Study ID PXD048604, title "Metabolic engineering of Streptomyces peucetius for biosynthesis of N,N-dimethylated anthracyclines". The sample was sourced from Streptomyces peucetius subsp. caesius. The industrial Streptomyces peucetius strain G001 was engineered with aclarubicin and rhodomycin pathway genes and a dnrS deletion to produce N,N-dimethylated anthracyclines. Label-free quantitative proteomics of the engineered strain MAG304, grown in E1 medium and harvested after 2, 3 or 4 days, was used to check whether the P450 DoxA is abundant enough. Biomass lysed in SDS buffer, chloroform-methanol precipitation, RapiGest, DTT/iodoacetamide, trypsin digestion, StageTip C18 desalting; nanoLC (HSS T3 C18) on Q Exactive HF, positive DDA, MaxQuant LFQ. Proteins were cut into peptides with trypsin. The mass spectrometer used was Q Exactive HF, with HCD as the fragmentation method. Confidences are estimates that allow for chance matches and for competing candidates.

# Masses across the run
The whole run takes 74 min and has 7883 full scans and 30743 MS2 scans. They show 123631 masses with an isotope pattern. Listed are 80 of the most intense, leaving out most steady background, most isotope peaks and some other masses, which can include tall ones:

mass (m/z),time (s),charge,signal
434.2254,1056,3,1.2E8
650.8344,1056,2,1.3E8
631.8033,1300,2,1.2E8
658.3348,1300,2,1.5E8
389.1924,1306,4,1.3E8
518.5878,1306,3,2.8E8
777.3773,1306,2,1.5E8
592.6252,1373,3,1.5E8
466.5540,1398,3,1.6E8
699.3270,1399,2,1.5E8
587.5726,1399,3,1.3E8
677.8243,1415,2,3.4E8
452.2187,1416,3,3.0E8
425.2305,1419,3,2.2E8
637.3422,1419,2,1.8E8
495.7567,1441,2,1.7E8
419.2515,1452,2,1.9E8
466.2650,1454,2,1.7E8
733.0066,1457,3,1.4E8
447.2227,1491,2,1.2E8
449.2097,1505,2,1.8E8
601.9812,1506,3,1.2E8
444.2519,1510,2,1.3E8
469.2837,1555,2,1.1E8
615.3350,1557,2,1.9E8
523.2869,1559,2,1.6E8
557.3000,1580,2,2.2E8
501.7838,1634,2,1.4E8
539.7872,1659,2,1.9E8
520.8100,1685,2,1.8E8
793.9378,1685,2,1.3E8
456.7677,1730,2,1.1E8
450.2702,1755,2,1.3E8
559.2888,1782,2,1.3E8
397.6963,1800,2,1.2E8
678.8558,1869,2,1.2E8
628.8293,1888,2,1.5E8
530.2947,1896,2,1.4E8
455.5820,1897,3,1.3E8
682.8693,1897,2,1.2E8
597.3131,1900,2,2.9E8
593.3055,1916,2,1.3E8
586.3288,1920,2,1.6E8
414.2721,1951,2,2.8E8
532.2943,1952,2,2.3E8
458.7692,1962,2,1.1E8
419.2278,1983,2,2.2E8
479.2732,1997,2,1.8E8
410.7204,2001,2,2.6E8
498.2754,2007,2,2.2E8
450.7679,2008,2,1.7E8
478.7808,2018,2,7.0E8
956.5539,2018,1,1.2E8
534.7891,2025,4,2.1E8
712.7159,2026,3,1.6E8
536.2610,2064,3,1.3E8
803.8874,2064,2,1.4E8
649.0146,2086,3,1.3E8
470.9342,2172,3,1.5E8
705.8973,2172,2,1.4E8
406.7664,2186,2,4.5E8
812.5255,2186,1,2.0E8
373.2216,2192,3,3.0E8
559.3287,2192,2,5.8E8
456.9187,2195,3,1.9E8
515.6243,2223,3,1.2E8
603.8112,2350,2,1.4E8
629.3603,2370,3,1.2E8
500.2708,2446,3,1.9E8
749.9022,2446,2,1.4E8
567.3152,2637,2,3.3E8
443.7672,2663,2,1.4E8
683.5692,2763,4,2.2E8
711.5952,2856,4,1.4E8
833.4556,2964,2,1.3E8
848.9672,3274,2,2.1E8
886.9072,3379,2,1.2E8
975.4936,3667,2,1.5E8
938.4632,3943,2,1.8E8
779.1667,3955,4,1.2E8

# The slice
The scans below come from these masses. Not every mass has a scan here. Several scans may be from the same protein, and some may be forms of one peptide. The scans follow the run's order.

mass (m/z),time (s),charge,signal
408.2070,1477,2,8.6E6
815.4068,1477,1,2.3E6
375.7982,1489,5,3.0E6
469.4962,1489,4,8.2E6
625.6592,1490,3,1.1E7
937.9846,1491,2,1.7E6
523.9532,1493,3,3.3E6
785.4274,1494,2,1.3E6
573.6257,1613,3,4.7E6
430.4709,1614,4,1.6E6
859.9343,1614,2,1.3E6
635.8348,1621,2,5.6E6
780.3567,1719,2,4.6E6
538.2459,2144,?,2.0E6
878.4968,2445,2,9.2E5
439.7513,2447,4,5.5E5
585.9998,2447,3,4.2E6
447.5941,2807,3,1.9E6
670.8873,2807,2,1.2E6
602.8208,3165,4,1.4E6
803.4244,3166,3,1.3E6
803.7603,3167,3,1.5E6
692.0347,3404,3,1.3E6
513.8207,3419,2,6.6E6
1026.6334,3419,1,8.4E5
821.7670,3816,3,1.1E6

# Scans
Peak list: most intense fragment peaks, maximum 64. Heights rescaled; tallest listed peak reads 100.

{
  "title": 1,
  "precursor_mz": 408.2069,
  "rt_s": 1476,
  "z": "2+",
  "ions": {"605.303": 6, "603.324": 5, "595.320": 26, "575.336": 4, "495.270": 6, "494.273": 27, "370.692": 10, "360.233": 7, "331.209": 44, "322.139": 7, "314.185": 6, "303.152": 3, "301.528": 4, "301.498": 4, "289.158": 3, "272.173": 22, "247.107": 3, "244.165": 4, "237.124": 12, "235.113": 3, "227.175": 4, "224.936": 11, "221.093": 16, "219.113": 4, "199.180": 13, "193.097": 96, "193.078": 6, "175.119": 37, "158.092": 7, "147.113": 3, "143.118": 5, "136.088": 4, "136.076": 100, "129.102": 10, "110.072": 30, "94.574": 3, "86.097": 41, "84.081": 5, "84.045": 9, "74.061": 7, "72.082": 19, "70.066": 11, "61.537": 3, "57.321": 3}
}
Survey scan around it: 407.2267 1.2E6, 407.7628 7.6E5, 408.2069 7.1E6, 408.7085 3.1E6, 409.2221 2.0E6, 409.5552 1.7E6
Sequences that fit: {"GYTYGVR": "fairly high"}
From: Insulinase family protein (OGH68_27900, A0ABY6IIH3)
Labelled peaks: immonium Y = 136.076, a(2)+ = 193.097, y(3)+ = 331.209, y(1)+ = 175.119, y(4)+ = 494.273, y(5)+ = 595.320, immonium V = 72.082, b(2)+ = 221.093, y(6)-H2O++ = 370.692, y(1)-NH3+ = 158.092, immonium T = 74.061, b(3)+ = 322.139, y(3)-NH3+ = 314.185, y(5)-H2O++ = 289.158

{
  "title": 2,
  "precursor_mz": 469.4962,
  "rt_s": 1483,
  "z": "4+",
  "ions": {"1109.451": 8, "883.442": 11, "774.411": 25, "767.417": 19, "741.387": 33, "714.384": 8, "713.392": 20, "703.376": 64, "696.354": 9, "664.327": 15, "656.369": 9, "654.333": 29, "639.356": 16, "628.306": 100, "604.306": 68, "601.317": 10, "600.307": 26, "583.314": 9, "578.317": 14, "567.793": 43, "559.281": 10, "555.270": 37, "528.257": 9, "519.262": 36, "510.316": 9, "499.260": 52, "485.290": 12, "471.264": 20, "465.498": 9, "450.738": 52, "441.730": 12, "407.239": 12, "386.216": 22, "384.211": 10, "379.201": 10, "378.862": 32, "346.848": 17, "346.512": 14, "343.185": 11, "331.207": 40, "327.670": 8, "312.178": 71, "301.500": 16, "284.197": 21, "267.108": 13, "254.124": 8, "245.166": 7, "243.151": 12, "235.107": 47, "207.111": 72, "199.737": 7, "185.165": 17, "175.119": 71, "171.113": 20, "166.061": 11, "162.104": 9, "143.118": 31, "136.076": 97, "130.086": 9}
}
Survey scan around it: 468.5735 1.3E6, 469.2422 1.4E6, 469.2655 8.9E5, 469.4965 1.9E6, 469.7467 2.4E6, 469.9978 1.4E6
Sequences that fit: {"NRLDEIPHETANPGRR": "high"}
From: Insulinase family protein (OGH68_27900, A0ABY6IIH3)
Labelled peaks: b(5)+ = 628.306, y(1)+ = 175.119, y(8)++ = 450.738, b(4)+ = 499.260, y(10)++ = 567.793, y(9)++ = 519.262, b(6)+ = 741.387, y(10)+++ = 378.862, a(5)+ = 600.307, y(7)++ = 386.216, a(6)+ = 713.392, y(9)+++ isotope = 346.848, y(9)+++ = 346.512, y(4)++ = 243.151, y(8)-H2O++ = 441.730, y(4)+ = 485.290, y(8)-NH3+ = 883.442, y(10)-NH3++ = 559.281, y(3)+++ = 130.086, b(2)-NH3+ = 254.124

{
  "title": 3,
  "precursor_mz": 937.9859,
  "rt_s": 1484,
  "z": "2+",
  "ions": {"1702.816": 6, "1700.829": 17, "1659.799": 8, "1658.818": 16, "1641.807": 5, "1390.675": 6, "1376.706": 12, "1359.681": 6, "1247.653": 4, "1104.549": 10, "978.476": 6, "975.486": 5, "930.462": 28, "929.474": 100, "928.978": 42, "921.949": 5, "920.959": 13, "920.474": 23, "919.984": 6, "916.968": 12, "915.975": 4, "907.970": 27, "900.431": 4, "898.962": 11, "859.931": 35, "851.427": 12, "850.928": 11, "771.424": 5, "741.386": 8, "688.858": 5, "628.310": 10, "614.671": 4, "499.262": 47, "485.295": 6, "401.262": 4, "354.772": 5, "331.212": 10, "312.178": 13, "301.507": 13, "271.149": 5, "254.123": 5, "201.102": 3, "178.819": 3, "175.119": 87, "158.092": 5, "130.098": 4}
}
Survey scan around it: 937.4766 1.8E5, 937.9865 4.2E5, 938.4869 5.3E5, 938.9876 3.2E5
The same neutral mass as scan 2, at another charge and at about the same time. The peaks in common include scan 2's b(4)+, b(5)+, b(6)+, y(1)+ and y(4)+.
Sequences that fit: {"NRLDEIPHETANPGRR": "high"}
From: Insulinase family protein (OGH68_27900, A0ABY6IIH3)
Labelled peaks: p-NH3++ = 929.474, y(1)+ = 175.119, b(4)+ = 499.262, p-H2O++ = 928.978, b(15)+ = 1700.829, y(12)+ = 1376.706, b(15)++ isotope = 851.427, b(15)++ = 850.928, b(9)+ = 1104.549, b(5)+ = 628.310, b(6)+ = 741.386, b(12)+ = 1390.675, y(12)-NH3+ = 1359.681, y(4)+ = 485.295, y(7)+ = 771.424, b(8)+ = 975.486, b(2)-NH3+ = 254.123, y(1)-NH3+ = 158.092, b(2)+ = 271.149, y(12)++ = 688.858, y(11)+ = 1247.653

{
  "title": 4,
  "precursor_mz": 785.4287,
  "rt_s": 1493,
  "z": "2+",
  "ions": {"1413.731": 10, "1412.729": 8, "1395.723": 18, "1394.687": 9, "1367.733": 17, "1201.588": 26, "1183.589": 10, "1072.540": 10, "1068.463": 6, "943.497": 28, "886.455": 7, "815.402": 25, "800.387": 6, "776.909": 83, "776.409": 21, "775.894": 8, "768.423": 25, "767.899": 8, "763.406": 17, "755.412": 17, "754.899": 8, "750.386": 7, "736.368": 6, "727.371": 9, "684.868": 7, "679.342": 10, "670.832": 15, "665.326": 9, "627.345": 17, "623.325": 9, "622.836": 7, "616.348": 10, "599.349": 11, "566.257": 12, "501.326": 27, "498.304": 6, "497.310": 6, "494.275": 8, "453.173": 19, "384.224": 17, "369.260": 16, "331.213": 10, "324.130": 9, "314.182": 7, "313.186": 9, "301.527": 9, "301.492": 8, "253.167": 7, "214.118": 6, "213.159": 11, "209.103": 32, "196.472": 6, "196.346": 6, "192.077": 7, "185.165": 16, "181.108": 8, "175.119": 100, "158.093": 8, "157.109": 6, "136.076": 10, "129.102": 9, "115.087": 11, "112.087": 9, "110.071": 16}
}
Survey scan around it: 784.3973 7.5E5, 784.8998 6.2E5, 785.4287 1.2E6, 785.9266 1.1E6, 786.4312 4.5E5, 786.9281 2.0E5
Compared with scan 1, this peptide measures about 754.44 Da heavier. Shared peaks include scan 1's y(1)+, y(3)+ and y(4)+.
Sequences that fit: {"VLREEKGYTYGVR": "high"}
From: Insulinase family protein (OGH68_27900, A0ABY6IIH3)
Labelled peaks: y(1)+ = 175.119, p-NH3++ = 776.909, y(8)+ = 943.497, y(10)+ = 1201.588, y(7)+ = 815.402, p-H2O++ = 776.409, b(12)+ = 1395.723, b(5)+ = 627.345, a(12)+ = 1367.733, a(2)+ = 185.165, b(3)+ = 369.260, y(11)-NH3++ = 670.832, a(5)+ = 599.349, b(2)+ = 213.159, y(3)+ = 331.213, immonium Y = 136.076, y(9)+ = 1072.540, y(11)++ = 679.342, y(12)-NH3++ = 727.371, immonium R-NH3 = 112.087, y(1)-NH3+ = 158.093, y(4)+ = 494.275, y(3)-NH3+ = 314.182, y(1)-H2O+ = 157.109, b(4)+ = 498.304
Likely co-fragmented peptide: AHDEIVATDDGIRR, charge 2, m/z 784.40; its peaks: b(2)+ = 209.103, b(3)+ = 324.130, b(4)+ = 453.173, y(4)+ = 501.326, b(5)+ = 566.257, y(5)+ = 616.348, b(6)+ = 665.326

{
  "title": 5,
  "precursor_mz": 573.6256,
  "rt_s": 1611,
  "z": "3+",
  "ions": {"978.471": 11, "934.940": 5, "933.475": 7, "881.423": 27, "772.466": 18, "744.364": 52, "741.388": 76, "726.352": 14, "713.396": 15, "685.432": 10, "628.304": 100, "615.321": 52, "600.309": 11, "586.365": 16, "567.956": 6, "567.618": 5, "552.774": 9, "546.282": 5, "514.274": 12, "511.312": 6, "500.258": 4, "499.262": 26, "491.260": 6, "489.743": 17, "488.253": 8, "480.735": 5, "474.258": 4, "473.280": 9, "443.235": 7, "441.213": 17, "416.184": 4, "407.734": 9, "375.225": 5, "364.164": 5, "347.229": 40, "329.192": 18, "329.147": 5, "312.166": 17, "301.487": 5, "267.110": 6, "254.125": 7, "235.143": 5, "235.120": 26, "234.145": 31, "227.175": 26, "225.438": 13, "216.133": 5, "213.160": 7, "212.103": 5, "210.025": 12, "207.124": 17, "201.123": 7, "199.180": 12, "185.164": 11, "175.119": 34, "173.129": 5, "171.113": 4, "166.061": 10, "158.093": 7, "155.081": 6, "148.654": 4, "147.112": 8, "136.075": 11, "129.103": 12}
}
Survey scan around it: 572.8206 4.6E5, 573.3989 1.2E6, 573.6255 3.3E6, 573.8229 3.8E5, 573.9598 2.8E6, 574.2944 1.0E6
Relative to scan 2, this peptide measures about 156.10 Da lighter. Shared peaks include scan 2's b(4)+, b(5)+, b(6)+ and y(1)+. Shifted by that mass, divided by the ion's charge: scan 2's y(4)+ to 329.192 (y(3)+ here), y(9)++ to 441.213 (y(8)++ here), y(10)++ to 489.743 (y(9)++ here).
Sequences that fit: {"NRLDEIPHETANPGR": "high"}
From: Insulinase family protein (OGH68_27900, A0ABY6IIH3)
Labelled peaks: b(5)+ = 628.304, b(6)+ = 741.388, y(7)+ = 744.364, y(6)+ = 615.321, y(1)+ = 175.119, y(8)+ = 881.423, PH internal = 235.120, b(4)+ = 499.262, y(3)+ = 329.192, y(9)++ = 489.743, PH-CO internal = 207.124, y(8)++ = 441.213, y(3)-NH3+ = 312.166, a(6)+ = 713.396, y(7)-H2O+ = 726.352, y(5)+ = 514.274, a(5)+ = 600.309, y(9)+ = 978.471, b(9)++ = 552.774, b(8)++ = 488.253, b(2)-NH3+ = 254.125, y(1)-NH3+ = 158.093, y(4)+ = 443.235, p-H2O+++ isotope = 567.956, HE internal = 267.110, PG internal = 155.081, PHE internal = 364.164, y(10)++ = 546.282, NP internal = 212.103, y(9)-H2O++ = 480.735, p-H2O+++ = 567.618

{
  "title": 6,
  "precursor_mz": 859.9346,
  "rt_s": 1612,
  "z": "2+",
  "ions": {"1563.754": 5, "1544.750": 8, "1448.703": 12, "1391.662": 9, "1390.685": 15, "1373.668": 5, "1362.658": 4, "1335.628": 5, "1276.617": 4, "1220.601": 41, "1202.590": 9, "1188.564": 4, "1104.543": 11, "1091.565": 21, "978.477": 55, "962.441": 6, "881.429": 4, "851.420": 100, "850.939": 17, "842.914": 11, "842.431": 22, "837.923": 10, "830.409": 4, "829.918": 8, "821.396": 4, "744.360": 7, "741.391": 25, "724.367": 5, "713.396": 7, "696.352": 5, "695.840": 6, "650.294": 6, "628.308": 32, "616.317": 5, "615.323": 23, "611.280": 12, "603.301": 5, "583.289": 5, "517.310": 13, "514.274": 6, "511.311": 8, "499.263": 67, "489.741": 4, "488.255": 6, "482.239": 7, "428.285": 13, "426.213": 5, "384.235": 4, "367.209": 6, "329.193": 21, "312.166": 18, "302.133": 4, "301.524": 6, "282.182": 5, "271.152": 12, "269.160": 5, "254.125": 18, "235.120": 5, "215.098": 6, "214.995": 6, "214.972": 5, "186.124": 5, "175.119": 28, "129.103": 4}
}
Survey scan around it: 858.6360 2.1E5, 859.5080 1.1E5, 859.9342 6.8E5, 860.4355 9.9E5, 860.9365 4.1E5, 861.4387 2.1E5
The same neutral mass as scan 5, at another charge and at about the same time. The peaks in common include that scan's y(1)+, y(3)+, y(5)+, y(6)+, y(7)+, y(8)+, y(9)+ and y(9)++.
Sequences that fit: {"NRLDEIPHETANPGR": "high"}
From: Insulinase family protein (OGH68_27900, A0ABY6IIH3)
Labelled peaks: p-NH3++ = 851.420, b(4)+ = 499.263, y(9)+ = 978.477, y(11)+ = 1220.601, b(5)+ = 628.308, y(1)+ = 175.119, b(6)+ = 741.391, y(6)+ = 615.323, y(3)+ = 329.193, y(10)+ = 1091.565, b(2)-NH3+ = 254.125, y(3)-NH3+ = 312.166, b(12)+ = 1390.685, b(5)-NH3+ = 611.280, y(13)+ = 1448.703, b(2)+ = 271.152, b(9)+ = 1104.543, y(11)-H2O+ = 1202.590, b(14)+ = 1544.750, a(6)+ = 713.396, y(7)+ = 744.360, b(4)-NH3+ = 482.239, PHETAN internal = 650.294, b(8)++ = 488.255, b(12)++ = 695.840, y(5)+ = 514.274, b(3)-NH3+ = 367.209, b(10)++ = 603.301, b(6)-NH3+ = 724.367, PH internal = 235.120, y(4)-NH3+ = 426.213, y(12)+ = 1335.628, ETA internal = 302.133, y(8)+ = 881.429, y(9)++ = 489.741, b(11)+ = 1276.617, b(3)+ = 384.235, b(10)-NH3+ = 1188.564

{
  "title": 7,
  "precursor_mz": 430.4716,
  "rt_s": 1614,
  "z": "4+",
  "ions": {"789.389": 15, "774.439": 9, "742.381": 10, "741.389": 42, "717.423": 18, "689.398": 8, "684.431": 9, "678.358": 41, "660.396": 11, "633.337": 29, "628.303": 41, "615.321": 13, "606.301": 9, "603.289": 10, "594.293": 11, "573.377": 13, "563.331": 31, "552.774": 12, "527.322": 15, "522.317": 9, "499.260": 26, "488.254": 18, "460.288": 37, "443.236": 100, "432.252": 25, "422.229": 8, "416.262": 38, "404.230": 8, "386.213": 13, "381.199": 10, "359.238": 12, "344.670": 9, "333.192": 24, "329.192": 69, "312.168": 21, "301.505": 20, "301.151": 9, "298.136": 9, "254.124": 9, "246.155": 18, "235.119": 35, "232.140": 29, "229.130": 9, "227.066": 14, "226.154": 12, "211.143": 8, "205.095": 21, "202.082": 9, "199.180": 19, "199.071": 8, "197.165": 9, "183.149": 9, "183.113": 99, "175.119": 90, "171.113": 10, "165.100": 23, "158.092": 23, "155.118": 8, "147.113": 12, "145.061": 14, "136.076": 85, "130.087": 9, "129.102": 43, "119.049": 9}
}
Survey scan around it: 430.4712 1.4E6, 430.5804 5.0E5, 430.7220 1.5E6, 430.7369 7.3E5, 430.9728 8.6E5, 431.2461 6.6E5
The same neutral mass as scan 5, at another charge and at about the same time. Shared peaks include scan 5's b(5)+, b(6)+, b(8)++, b(9)++, y(1)+, y(3)+, y(4)+ and y(6)+.
Sequences that fit: {"NRLDEIPHETANPGR": "high"}
From: Insulinase family protein (OGH68_27900, A0ABY6IIH3)
Labelled peaks: y(4)+ = 443.236, y(1)+ = 175.119, y(3)+ = 329.192, b(6)+ = 741.389, b(5)+ = 628.303, y(2)+ = 232.140, b(4)+ = 499.260, y(1)-NH3+ = 158.092, y(3)++ = 165.100, y(3)-NH3+ = 312.168, b(8)++ = 488.254, y(6)+ = 615.321, b(9)++ = 552.774, b(10)-H2O++ = 594.293, b(2)-NH3+ = 254.124

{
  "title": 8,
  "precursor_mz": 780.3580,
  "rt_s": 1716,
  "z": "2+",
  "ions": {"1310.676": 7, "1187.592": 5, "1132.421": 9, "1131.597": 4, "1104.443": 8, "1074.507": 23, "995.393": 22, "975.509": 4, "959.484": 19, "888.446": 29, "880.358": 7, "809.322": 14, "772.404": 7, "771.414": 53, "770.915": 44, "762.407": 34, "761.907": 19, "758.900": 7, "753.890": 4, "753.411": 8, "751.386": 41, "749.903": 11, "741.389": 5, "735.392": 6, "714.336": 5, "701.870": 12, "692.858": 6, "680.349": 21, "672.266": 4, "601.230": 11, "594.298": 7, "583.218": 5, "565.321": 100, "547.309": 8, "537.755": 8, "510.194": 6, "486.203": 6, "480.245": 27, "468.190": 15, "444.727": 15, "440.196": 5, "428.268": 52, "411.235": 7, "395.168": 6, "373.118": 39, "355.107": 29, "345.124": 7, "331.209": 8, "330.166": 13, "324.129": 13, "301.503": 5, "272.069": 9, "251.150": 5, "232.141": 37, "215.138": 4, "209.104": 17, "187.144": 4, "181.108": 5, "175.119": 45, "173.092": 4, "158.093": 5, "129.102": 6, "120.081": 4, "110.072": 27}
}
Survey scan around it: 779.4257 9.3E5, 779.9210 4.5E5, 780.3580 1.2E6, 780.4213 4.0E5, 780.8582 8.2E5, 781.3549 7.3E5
Sequences that fit: {"C[Pyro-carbamidomethyl]GATLDAHADHPGVR": "medium"}
From: Insulinase family protein (OGH68_27900, A0ABY6IIH3), if the peptide is right
Labelled peaks: y(5)+ = 565.321, y(1)+ = 175.119, y(7)+ = 751.386, b(4)+ = 373.118, y(8)+ = 888.446, b(4)-H2O+ = 355.107, immonium H = 110.072, y(9)++ = 480.245, y(10)+ = 1074.507, b(10)+ = 995.393, y(6)+ = 680.349, y(9)+ = 959.484, AH internal = 209.104, y(8)++ = 444.727, b(5)-H2O+ = 468.190, b(8)+ = 809.322, TLD internal = 330.166, DAH internal = 324.129, b(6)+ = 601.230, b(3)+ = 272.069, y(10)++ = 537.755, y(3)+ = 331.209, b(9)+ = 880.358, y(4)-NH3+ = 411.235, y(11)++ = 594.298, a(4)+ = 345.124, b(5)+ = 486.203, DAHA internal = 395.168, y(1)-NH3+ = 158.093, b(6)-H2O+ = 583.218, y(11)+ = 1187.592, AH-CO internal = 181.108, TL-CO internal = 187.144, b(7)+ = 672.266, AT internal = 173.092, TL internal = 215.138

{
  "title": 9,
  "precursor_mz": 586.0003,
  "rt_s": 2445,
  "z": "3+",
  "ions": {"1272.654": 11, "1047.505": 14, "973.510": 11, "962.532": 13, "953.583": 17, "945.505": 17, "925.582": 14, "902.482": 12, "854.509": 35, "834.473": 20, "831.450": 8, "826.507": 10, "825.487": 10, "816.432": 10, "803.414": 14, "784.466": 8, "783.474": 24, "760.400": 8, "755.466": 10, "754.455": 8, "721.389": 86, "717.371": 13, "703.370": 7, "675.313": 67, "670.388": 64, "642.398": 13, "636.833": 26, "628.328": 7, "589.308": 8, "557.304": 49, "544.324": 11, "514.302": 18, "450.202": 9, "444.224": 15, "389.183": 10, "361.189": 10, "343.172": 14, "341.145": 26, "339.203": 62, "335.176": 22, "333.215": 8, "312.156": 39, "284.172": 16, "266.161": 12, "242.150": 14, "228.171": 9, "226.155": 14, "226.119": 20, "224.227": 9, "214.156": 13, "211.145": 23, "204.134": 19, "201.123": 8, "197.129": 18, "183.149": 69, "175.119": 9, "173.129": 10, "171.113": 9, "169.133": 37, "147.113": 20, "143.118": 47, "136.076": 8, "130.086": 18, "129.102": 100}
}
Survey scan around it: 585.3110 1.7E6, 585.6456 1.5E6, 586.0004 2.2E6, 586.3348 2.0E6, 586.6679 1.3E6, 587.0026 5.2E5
Sequences that fit: {"RADTLILAVKPQDMGK": "high"}
From: Pyrroline-5-carboxylate reductase (proC, A0ABY6ID31)
Labelled peaks: y(1)-H2O+ = 129.102, y(6)+ = 675.313, b(6)+ = 670.388, b(5)+ = 557.304, b(8)+ = 854.509, PQD internal = 341.145, b(7)+ = 783.474, y(3)+ = 335.176, y(1)+ = 147.113, y(2)+ = 204.134, y(1)-NH3+ = 130.086, b(9)+ = 953.583, b(4)+ = 444.224, b(3)+ = 343.172, y(7)+ = 803.414, a(9)+ = 925.582, a(6)+ = 642.398, y(8)+ = 902.482, y(9)+ = 973.510, y(4)+ = 450.202

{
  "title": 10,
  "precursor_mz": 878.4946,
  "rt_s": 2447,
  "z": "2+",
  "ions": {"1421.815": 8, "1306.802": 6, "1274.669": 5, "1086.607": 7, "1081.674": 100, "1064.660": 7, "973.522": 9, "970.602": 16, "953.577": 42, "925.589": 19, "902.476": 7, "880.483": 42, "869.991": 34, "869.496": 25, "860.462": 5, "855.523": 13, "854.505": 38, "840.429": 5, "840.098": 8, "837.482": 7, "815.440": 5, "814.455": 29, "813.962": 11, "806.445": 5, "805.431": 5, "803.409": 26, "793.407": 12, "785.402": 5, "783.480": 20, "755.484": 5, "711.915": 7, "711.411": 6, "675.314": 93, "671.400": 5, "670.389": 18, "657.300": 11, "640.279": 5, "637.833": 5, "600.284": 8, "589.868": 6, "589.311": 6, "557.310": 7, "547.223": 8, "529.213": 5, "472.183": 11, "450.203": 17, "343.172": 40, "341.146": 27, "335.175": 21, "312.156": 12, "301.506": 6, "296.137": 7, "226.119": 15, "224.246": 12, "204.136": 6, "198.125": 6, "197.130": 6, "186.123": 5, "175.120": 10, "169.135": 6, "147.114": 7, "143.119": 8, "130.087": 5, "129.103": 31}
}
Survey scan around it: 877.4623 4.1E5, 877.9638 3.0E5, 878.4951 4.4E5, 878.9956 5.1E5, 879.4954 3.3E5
Same neutral mass as scan 9, in a different charge state and at about the same time. The peaks in common include that scan's y(1)+, y(2)+, y(3)+, y(4)+, y(6)+, y(7)+, y(8)+ and y(9)+.
Sequences that fit: {"RADTLILAVKPQDMGK": "high"}
From: Pyrroline-5-carboxylate reductase (proC, A0ABY6ID31)
Labelled peaks: b(10)+ = 1081.674, y(6)+ = 675.314, b(9)+ = 953.577, b(3)+ = 343.172, b(8)+ = 854.505, p-NH3++ = 869.991, y(1)-H2O+ = 129.103, PQD internal = 341.146, y(7)+ = 803.409, p-H2O++ = 869.496, y(3)+ = 335.175, b(7)+ = 783.480, a(9)+ = 925.589, b(6)+ = 670.389, y(4)+ = 450.203, PQ internal = 226.119, y(6)-H2O+ = 657.300, y(9)+ = 973.522, b(13)+ = 1421.815, y(10)+ = 1086.607, b(5)+ = 557.310, b(13)++ isotope = 711.915, b(8)-NH3+ = 837.482, y(1)+ = 147.114, y(8)+ = 902.476, b(10)-NH3+ = 1064.660, b(13)++ = 711.411, b(11)++ = 589.868, PQ-CO internal = 198.125, b(12)+ = 1306.802, y(2)+ = 204.136, y(1)-NH3+ = 130.087, a(7)+ = 755.484, b(15)++ = 805.431, y(2)-H2O+ = 186.123, y(7)-H2O+ = 785.402

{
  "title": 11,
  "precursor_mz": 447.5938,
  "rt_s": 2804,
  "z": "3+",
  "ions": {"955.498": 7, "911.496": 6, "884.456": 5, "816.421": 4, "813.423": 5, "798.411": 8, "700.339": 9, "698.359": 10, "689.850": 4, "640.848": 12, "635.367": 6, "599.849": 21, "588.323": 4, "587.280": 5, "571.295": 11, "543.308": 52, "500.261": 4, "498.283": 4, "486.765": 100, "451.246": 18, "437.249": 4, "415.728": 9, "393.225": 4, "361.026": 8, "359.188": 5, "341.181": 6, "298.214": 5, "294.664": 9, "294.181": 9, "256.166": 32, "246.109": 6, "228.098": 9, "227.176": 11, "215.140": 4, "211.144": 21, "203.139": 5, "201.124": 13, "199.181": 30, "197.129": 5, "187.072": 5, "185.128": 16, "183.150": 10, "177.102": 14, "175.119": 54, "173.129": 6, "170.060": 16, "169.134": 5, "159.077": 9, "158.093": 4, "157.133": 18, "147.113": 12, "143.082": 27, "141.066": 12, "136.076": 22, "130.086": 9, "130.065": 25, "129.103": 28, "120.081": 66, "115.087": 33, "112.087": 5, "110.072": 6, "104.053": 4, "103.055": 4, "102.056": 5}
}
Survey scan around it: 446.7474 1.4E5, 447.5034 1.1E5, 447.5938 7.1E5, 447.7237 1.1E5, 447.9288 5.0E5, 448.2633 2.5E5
Sequences that fit: {"AALIAALEAARDR": "high"}
From: Pyrroline-5-carboxylate reductase (proC, A0ABY6ID31)
Labelled peaks: y(9)++ = 486.765, y(1)+ = 175.119, y(10)++ = 543.308, a(2)+ = 115.087, b(3)+ = 256.166, LI-CO internal = 199.181, b(2)+ = 143.082, y(11)++ = 599.849, AL-CO internal = 157.133, y(8)++ = 451.246, AL internal = 185.128, LI internal = 227.176, y(5)-NH3+ = 571.295, y(6)-NH3+ = 700.339, y(5)++ = 294.664, y(7)++ = 415.728, y(9)-NH3+ = 955.498, y(12)++ = 635.367, y(8)-NH3+ = 884.456, immonium R-NH3 = 112.087, y(7)-NH3+ = 813.423, immonium E = 102.056, ALI internal = 298.214, y(6)++ = 359.188, y(4)-NH3+ = 500.261, y(1)-NH3+ = 158.093, y(5)+ = 588.323

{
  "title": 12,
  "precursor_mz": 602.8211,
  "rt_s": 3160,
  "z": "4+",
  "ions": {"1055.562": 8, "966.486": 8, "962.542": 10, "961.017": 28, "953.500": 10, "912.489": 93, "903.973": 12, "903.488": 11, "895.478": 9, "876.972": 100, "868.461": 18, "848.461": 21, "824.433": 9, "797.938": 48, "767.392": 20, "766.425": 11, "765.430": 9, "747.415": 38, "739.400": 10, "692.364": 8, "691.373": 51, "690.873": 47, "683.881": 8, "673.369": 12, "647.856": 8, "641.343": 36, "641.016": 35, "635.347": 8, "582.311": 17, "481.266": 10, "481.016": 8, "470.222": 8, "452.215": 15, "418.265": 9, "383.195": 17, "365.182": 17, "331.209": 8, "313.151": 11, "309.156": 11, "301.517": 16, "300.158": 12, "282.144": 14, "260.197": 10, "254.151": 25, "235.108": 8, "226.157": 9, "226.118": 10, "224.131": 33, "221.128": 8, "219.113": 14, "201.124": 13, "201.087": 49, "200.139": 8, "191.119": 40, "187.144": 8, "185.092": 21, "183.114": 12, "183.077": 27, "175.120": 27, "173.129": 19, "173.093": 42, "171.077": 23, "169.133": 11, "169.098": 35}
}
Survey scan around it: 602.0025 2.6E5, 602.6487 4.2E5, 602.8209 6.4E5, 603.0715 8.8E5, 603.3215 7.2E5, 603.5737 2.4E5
Sequences that fit: {"EAVTSPAGTTISAIRELENHGVR": "high"}
From: Pyrroline-5-carboxylate reductase (proC, A0ABY6ID31)
Labelled peaks: y(16)++ = 876.972, y(17)++ = 912.489, y(12)++ isotope = 691.373, b(2)+ = 201.087, y(14)++ = 797.938, y(12)++ = 690.873, a(2)+ = 173.093, y(13)++ = 747.415, y(18)+++ = 641.016, PA internal = 169.098, y(18)++ = 961.017, y(1)+ = 175.120, b(2)-H2O+ = 183.077, SP internal = 185.092, y(15)++ = 848.461, VT-CO internal = 173.129, y(16)-NH3++ = 868.461, y(5)+ = 582.311, b(4)-H2O+ = 383.195, b(3)-H2O+ = 282.144, VT internal = 201.124, y(17)-NH3++ = 903.973, b(3)+ = 300.158, VT-H2O internal = 183.114, y(17)-H2O++ = 903.488, SPAG internal = 313.151, PAG internal = 226.118, y(7)+ = 824.433, b(5)-H2O+ = 470.222, y(3)+ = 331.209

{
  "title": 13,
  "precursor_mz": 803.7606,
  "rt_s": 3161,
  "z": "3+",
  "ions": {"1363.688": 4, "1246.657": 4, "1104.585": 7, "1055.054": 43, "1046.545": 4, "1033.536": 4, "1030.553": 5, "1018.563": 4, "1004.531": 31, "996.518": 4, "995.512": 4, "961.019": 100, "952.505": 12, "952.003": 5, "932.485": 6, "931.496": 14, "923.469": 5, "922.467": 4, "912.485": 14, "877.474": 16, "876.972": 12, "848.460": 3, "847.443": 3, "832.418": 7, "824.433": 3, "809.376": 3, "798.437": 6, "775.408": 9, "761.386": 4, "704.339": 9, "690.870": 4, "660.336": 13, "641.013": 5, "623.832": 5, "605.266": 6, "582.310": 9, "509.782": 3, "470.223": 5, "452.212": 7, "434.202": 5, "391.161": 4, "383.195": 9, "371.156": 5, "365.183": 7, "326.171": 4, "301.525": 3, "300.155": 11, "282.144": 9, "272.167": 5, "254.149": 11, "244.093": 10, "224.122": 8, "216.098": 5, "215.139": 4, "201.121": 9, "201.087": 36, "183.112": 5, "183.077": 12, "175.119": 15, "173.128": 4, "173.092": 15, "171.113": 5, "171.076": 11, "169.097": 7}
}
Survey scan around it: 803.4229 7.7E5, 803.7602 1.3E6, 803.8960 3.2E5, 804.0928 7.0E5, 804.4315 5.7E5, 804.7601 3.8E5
Sequences that fit: {"EAVTSPAGTTISAIRELENHGVR picked at isotope +1": "high"}
From: Pyrroline-5-carboxylate reductase (proC, A0ABY6ID31)
Labelled peaks: y(18)++ = 961.019, y(20)++ = 1055.054, b(2)+ = 201.087, y(19)++ = 1004.531, y(16)++ isotope = 877.474, a(2)+ = 173.092, y(1)+ = 175.119, y(17)++ = 912.485, y(16)++ = 876.972, y(18)-NH3++ = 952.505, b(2)-H2O+ = 183.077, b(3)+ = 300.155, EN internal = 244.093, VT internal = 201.121, b(3)-H2O+ = 282.144, b(4)-H2O+ = 383.195, y(5)+ = 582.310, y(21)++ = 1104.585, PA internal = 169.097, y(18)-H2O++ = 952.003, b(5)-H2O+ = 470.223, AV internal = 171.113, VT-H2O internal = 183.112, EN-CO internal = 216.098, y(20)-NH3++ = 1046.545, y(12)++ = 690.870, VT-CO internal = 173.128, TI internal = 215.139, y(15)++ = 848.460, y(7)+ = 824.433

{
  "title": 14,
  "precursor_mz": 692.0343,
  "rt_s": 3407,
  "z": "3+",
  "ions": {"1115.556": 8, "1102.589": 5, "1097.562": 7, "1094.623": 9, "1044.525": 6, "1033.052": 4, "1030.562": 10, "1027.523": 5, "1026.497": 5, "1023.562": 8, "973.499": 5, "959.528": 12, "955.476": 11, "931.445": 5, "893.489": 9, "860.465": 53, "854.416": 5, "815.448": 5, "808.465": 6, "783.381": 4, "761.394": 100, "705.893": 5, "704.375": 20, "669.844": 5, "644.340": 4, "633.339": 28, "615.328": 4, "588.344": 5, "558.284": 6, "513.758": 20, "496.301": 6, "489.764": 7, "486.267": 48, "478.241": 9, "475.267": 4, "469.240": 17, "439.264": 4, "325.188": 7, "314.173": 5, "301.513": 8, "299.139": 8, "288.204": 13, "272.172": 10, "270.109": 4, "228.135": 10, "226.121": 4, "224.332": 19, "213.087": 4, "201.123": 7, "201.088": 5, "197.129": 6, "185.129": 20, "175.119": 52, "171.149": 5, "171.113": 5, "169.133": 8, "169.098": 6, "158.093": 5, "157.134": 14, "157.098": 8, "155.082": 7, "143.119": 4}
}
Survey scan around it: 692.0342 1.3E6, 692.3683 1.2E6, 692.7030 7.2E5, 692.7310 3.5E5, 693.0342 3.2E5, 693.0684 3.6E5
Sequences that fit: {"LAETGTVEATAAVVGAFPVDR": "high"}
From: Insulinase family protein (OGH68_27900, A0ABY6IIH3)
Labelled peaks: y(7)+ = 761.394, y(8)+ = 860.465, y(1)+ = 175.119, y(4)+ = 486.267, y(5)+ = 633.339, b(2)+ = 185.129, y(6)+ = 704.375, y(4)-NH3+ = 469.240, a(2)+ = 157.134, y(9)+ = 959.528, b(10)-H2O+ = 955.476, y(10)+ = 1030.562, VGA internal = 228.135, PV-CO internal = 169.133, VG internal = 157.098, b(12)+ = 1115.556, b(12)-H2O+ = 1097.562, TV internal = 201.123, PV internal = 197.129, b(11)+ = 1044.525, b(9)-H2O+ = 854.416, b(11)-H2O+ = 1026.497, b(3)+ = 314.173, y(1)-NH3+ = 158.093, AE internal = 201.088, b(10)+ = 973.499, AV internal = 171.113, y(5)-H2O+ = 615.328, b(8)-H2O+ = 783.381, AV-CO internal = 143.119

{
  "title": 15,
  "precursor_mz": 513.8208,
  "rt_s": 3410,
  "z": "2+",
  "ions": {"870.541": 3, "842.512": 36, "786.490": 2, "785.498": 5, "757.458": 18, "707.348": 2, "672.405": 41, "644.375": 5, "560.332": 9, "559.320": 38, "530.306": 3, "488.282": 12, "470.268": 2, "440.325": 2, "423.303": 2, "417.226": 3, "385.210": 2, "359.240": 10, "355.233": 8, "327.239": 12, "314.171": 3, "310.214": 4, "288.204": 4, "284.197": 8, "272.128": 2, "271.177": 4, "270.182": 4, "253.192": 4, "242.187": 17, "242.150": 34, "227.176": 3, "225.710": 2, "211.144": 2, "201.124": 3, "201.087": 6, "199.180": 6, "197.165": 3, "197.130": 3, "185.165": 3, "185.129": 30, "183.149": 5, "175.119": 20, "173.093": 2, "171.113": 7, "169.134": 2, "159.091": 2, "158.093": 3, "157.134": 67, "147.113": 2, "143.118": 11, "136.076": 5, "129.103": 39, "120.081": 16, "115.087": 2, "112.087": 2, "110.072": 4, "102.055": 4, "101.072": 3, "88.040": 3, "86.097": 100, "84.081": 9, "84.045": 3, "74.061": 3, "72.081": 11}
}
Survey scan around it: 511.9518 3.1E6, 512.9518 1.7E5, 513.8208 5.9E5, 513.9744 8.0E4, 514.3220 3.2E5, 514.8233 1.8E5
Sequences that fit: {"ALGLLAEALR": "high"}
From: Insulinase family protein (OGH68_27900, A0ABY6IIH3)
Labelled peaks: immonium L/I = 86.097, a(2)+ = 157.134, y(6)+ = 672.405, y(5)+ = 559.320, y(8)+ = 842.512, b(3)+ = 242.150, b(2)+ = 185.129, y(1)+ = 175.119, y(4)+ = 488.282, a(4)+ = 327.239, LG-CO internal = 143.118, y(3)+ = 359.240, b(4)+ = 355.233, LGL internal = 284.197, LG internal = 171.113, LL-CO internal = 199.180, AE internal = 201.087, immonium E = 102.055, y(2)+ = 288.204, y(2)-NH3+ = 271.177, LL internal = 227.176, y(1)-NH3+ = 158.093, immonium E-H2O = 84.045, LAE internal = 314.171, LAEA internal = 385.210, y(4)-H2O+ = 470.268, AE-CO internal = 173.093, immonium R-NH3 = 112.087

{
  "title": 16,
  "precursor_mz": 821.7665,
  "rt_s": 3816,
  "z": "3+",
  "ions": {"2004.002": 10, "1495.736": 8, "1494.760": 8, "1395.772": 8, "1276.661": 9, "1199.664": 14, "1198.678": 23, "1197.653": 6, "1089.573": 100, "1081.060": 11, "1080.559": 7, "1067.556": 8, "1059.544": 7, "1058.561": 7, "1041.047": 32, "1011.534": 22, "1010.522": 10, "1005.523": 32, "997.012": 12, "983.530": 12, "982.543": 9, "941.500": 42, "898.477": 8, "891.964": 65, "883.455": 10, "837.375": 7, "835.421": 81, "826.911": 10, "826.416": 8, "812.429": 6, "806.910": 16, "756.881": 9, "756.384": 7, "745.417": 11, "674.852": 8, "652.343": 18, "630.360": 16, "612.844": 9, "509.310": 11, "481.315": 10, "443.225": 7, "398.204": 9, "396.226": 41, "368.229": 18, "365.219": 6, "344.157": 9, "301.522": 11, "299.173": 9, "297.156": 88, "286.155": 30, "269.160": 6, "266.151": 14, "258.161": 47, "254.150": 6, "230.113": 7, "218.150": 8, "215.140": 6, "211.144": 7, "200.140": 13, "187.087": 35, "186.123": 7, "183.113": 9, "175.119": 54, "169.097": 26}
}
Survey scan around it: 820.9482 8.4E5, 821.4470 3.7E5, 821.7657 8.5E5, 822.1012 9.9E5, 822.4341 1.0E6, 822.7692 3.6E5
Sequences that fit: {"VWPAQVLGTYC[Carbamidomethyl]LGGTLTSRLDR": "fairly high"}
From: Insulinase family protein (OGH68_27900, A0ABY6IIH3)
Labelled peaks: y(20)++ = 1089.573, PAQ internal = 297.156, y(15)++ = 835.421, y(16)++ = 891.964, y(1)+ = 175.119, a(2)+ = 258.161, y(17)++ = 941.500, PAQV internal = 396.226, y(18)++ = 1005.523, y(19)++ = 1041.047, b(2)+ = 286.155, PA internal = 169.097, y(14)++ = 806.910, y(18)-NH3++ = 997.012, y(20)-NH3++ = 1081.060, PAQVL internal = 509.310, y(16)-NH3++ = 883.455, y(15)-NH3++ = 826.911, y(13)++ isotope = 756.881, AQV internal = 299.173, y(12)++ = 674.852, y(15)-H2O++ = 826.416, y(13)++ = 756.384, y(20)-H2O++ = 1080.559, y(10)-NH3+ = 1058.561, TL internal = 215.140

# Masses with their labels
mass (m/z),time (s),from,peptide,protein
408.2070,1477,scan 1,GYTYGVR,Insulinase family protein (A0ABY6IIH3)
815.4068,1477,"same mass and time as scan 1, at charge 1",GYTYGVR,Insulinase family protein (A0ABY6IIH3)
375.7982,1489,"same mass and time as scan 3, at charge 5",NRLDEIPHETANPGRR,Insulinase family protein (A0ABY6IIH3)
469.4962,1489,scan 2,NRLDEIPHETANPGRR,Insulinase family protein (A0ABY6IIH3)
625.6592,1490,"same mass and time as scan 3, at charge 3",NRLDEIPHETANPGRR,Insulinase family protein (A0ABY6IIH3)
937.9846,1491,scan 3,NRLDEIPHETANPGRR,Insulinase family protein (A0ABY6IIH3)
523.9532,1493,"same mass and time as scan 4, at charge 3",VLREEKGYTYGVR,Insulinase family protein (A0ABY6IIH3)
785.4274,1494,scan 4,VLREEKGYTYGVR,Insulinase family protein (A0ABY6IIH3)
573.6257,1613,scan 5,NRLDEIPHETANPGR,Insulinase family protein (A0ABY6IIH3)
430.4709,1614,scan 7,NRLDEIPHETANPGR,Insulinase family protein (A0ABY6IIH3)
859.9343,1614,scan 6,NRLDEIPHETANPGR,Insulinase family protein (A0ABY6IIH3)
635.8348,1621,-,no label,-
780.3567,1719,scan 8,C[Pyro-carbamidomethyl]GATLDAHADHPGVR (uncertain),"Insulinase family protein (A0ABY6IIH3), if the peptide is right"
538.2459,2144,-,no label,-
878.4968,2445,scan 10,RADTLILAVKPQDMGK,proC
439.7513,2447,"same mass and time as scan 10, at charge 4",RADTLILAVKPQDMGK,proC
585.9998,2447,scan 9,RADTLILAVKPQDMGK,proC
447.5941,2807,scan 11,AALIAALEAARDR,proC
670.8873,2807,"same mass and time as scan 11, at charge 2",AALIAALEAARDR,proC
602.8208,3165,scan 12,EAVTSPAGTTISAIRELENHGVR,proC
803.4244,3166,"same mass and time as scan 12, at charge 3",EAVTSPAGTTISAIRELENHGVR,proC
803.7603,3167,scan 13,EAVTSPAGTTISAIRELENHGVR picked at isotope +1,proC
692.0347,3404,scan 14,LAETGTVEATAAVVGAFPVDR,Insulinase family protein (A0ABY6IIH3)
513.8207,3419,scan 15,ALGLLAEALR,Insulinase family protein (A0ABY6IIH3)
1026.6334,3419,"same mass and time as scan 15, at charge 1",ALGLLAEALR,Insulinase family protein (A0ABY6IIH3)
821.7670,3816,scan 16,VWPAQVLGTYC[Carbamidomethyl]LGGTLTSRLDR,Insulinase family protein (A0ABY6IIH3)

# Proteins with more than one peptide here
- Scans 1, 2, 3, 4, 5, 6, 7, 14, 15 and 16: 7 peptides of Insulinase family protein (OGH68_27900, A0ABY6IIH3). These scans cover residues 116-125, 140-155, 274-308 and 406-426 of its 455 residues. Scan 8 may belong here too.
- Scans 9, 10, 11, 12 and 13: 3 peptides of Pyrroline-5-carboxylate reductase (proC, A0ABY6ID31). These scans cover residues 61-76 and 225-260 of its 269 residues.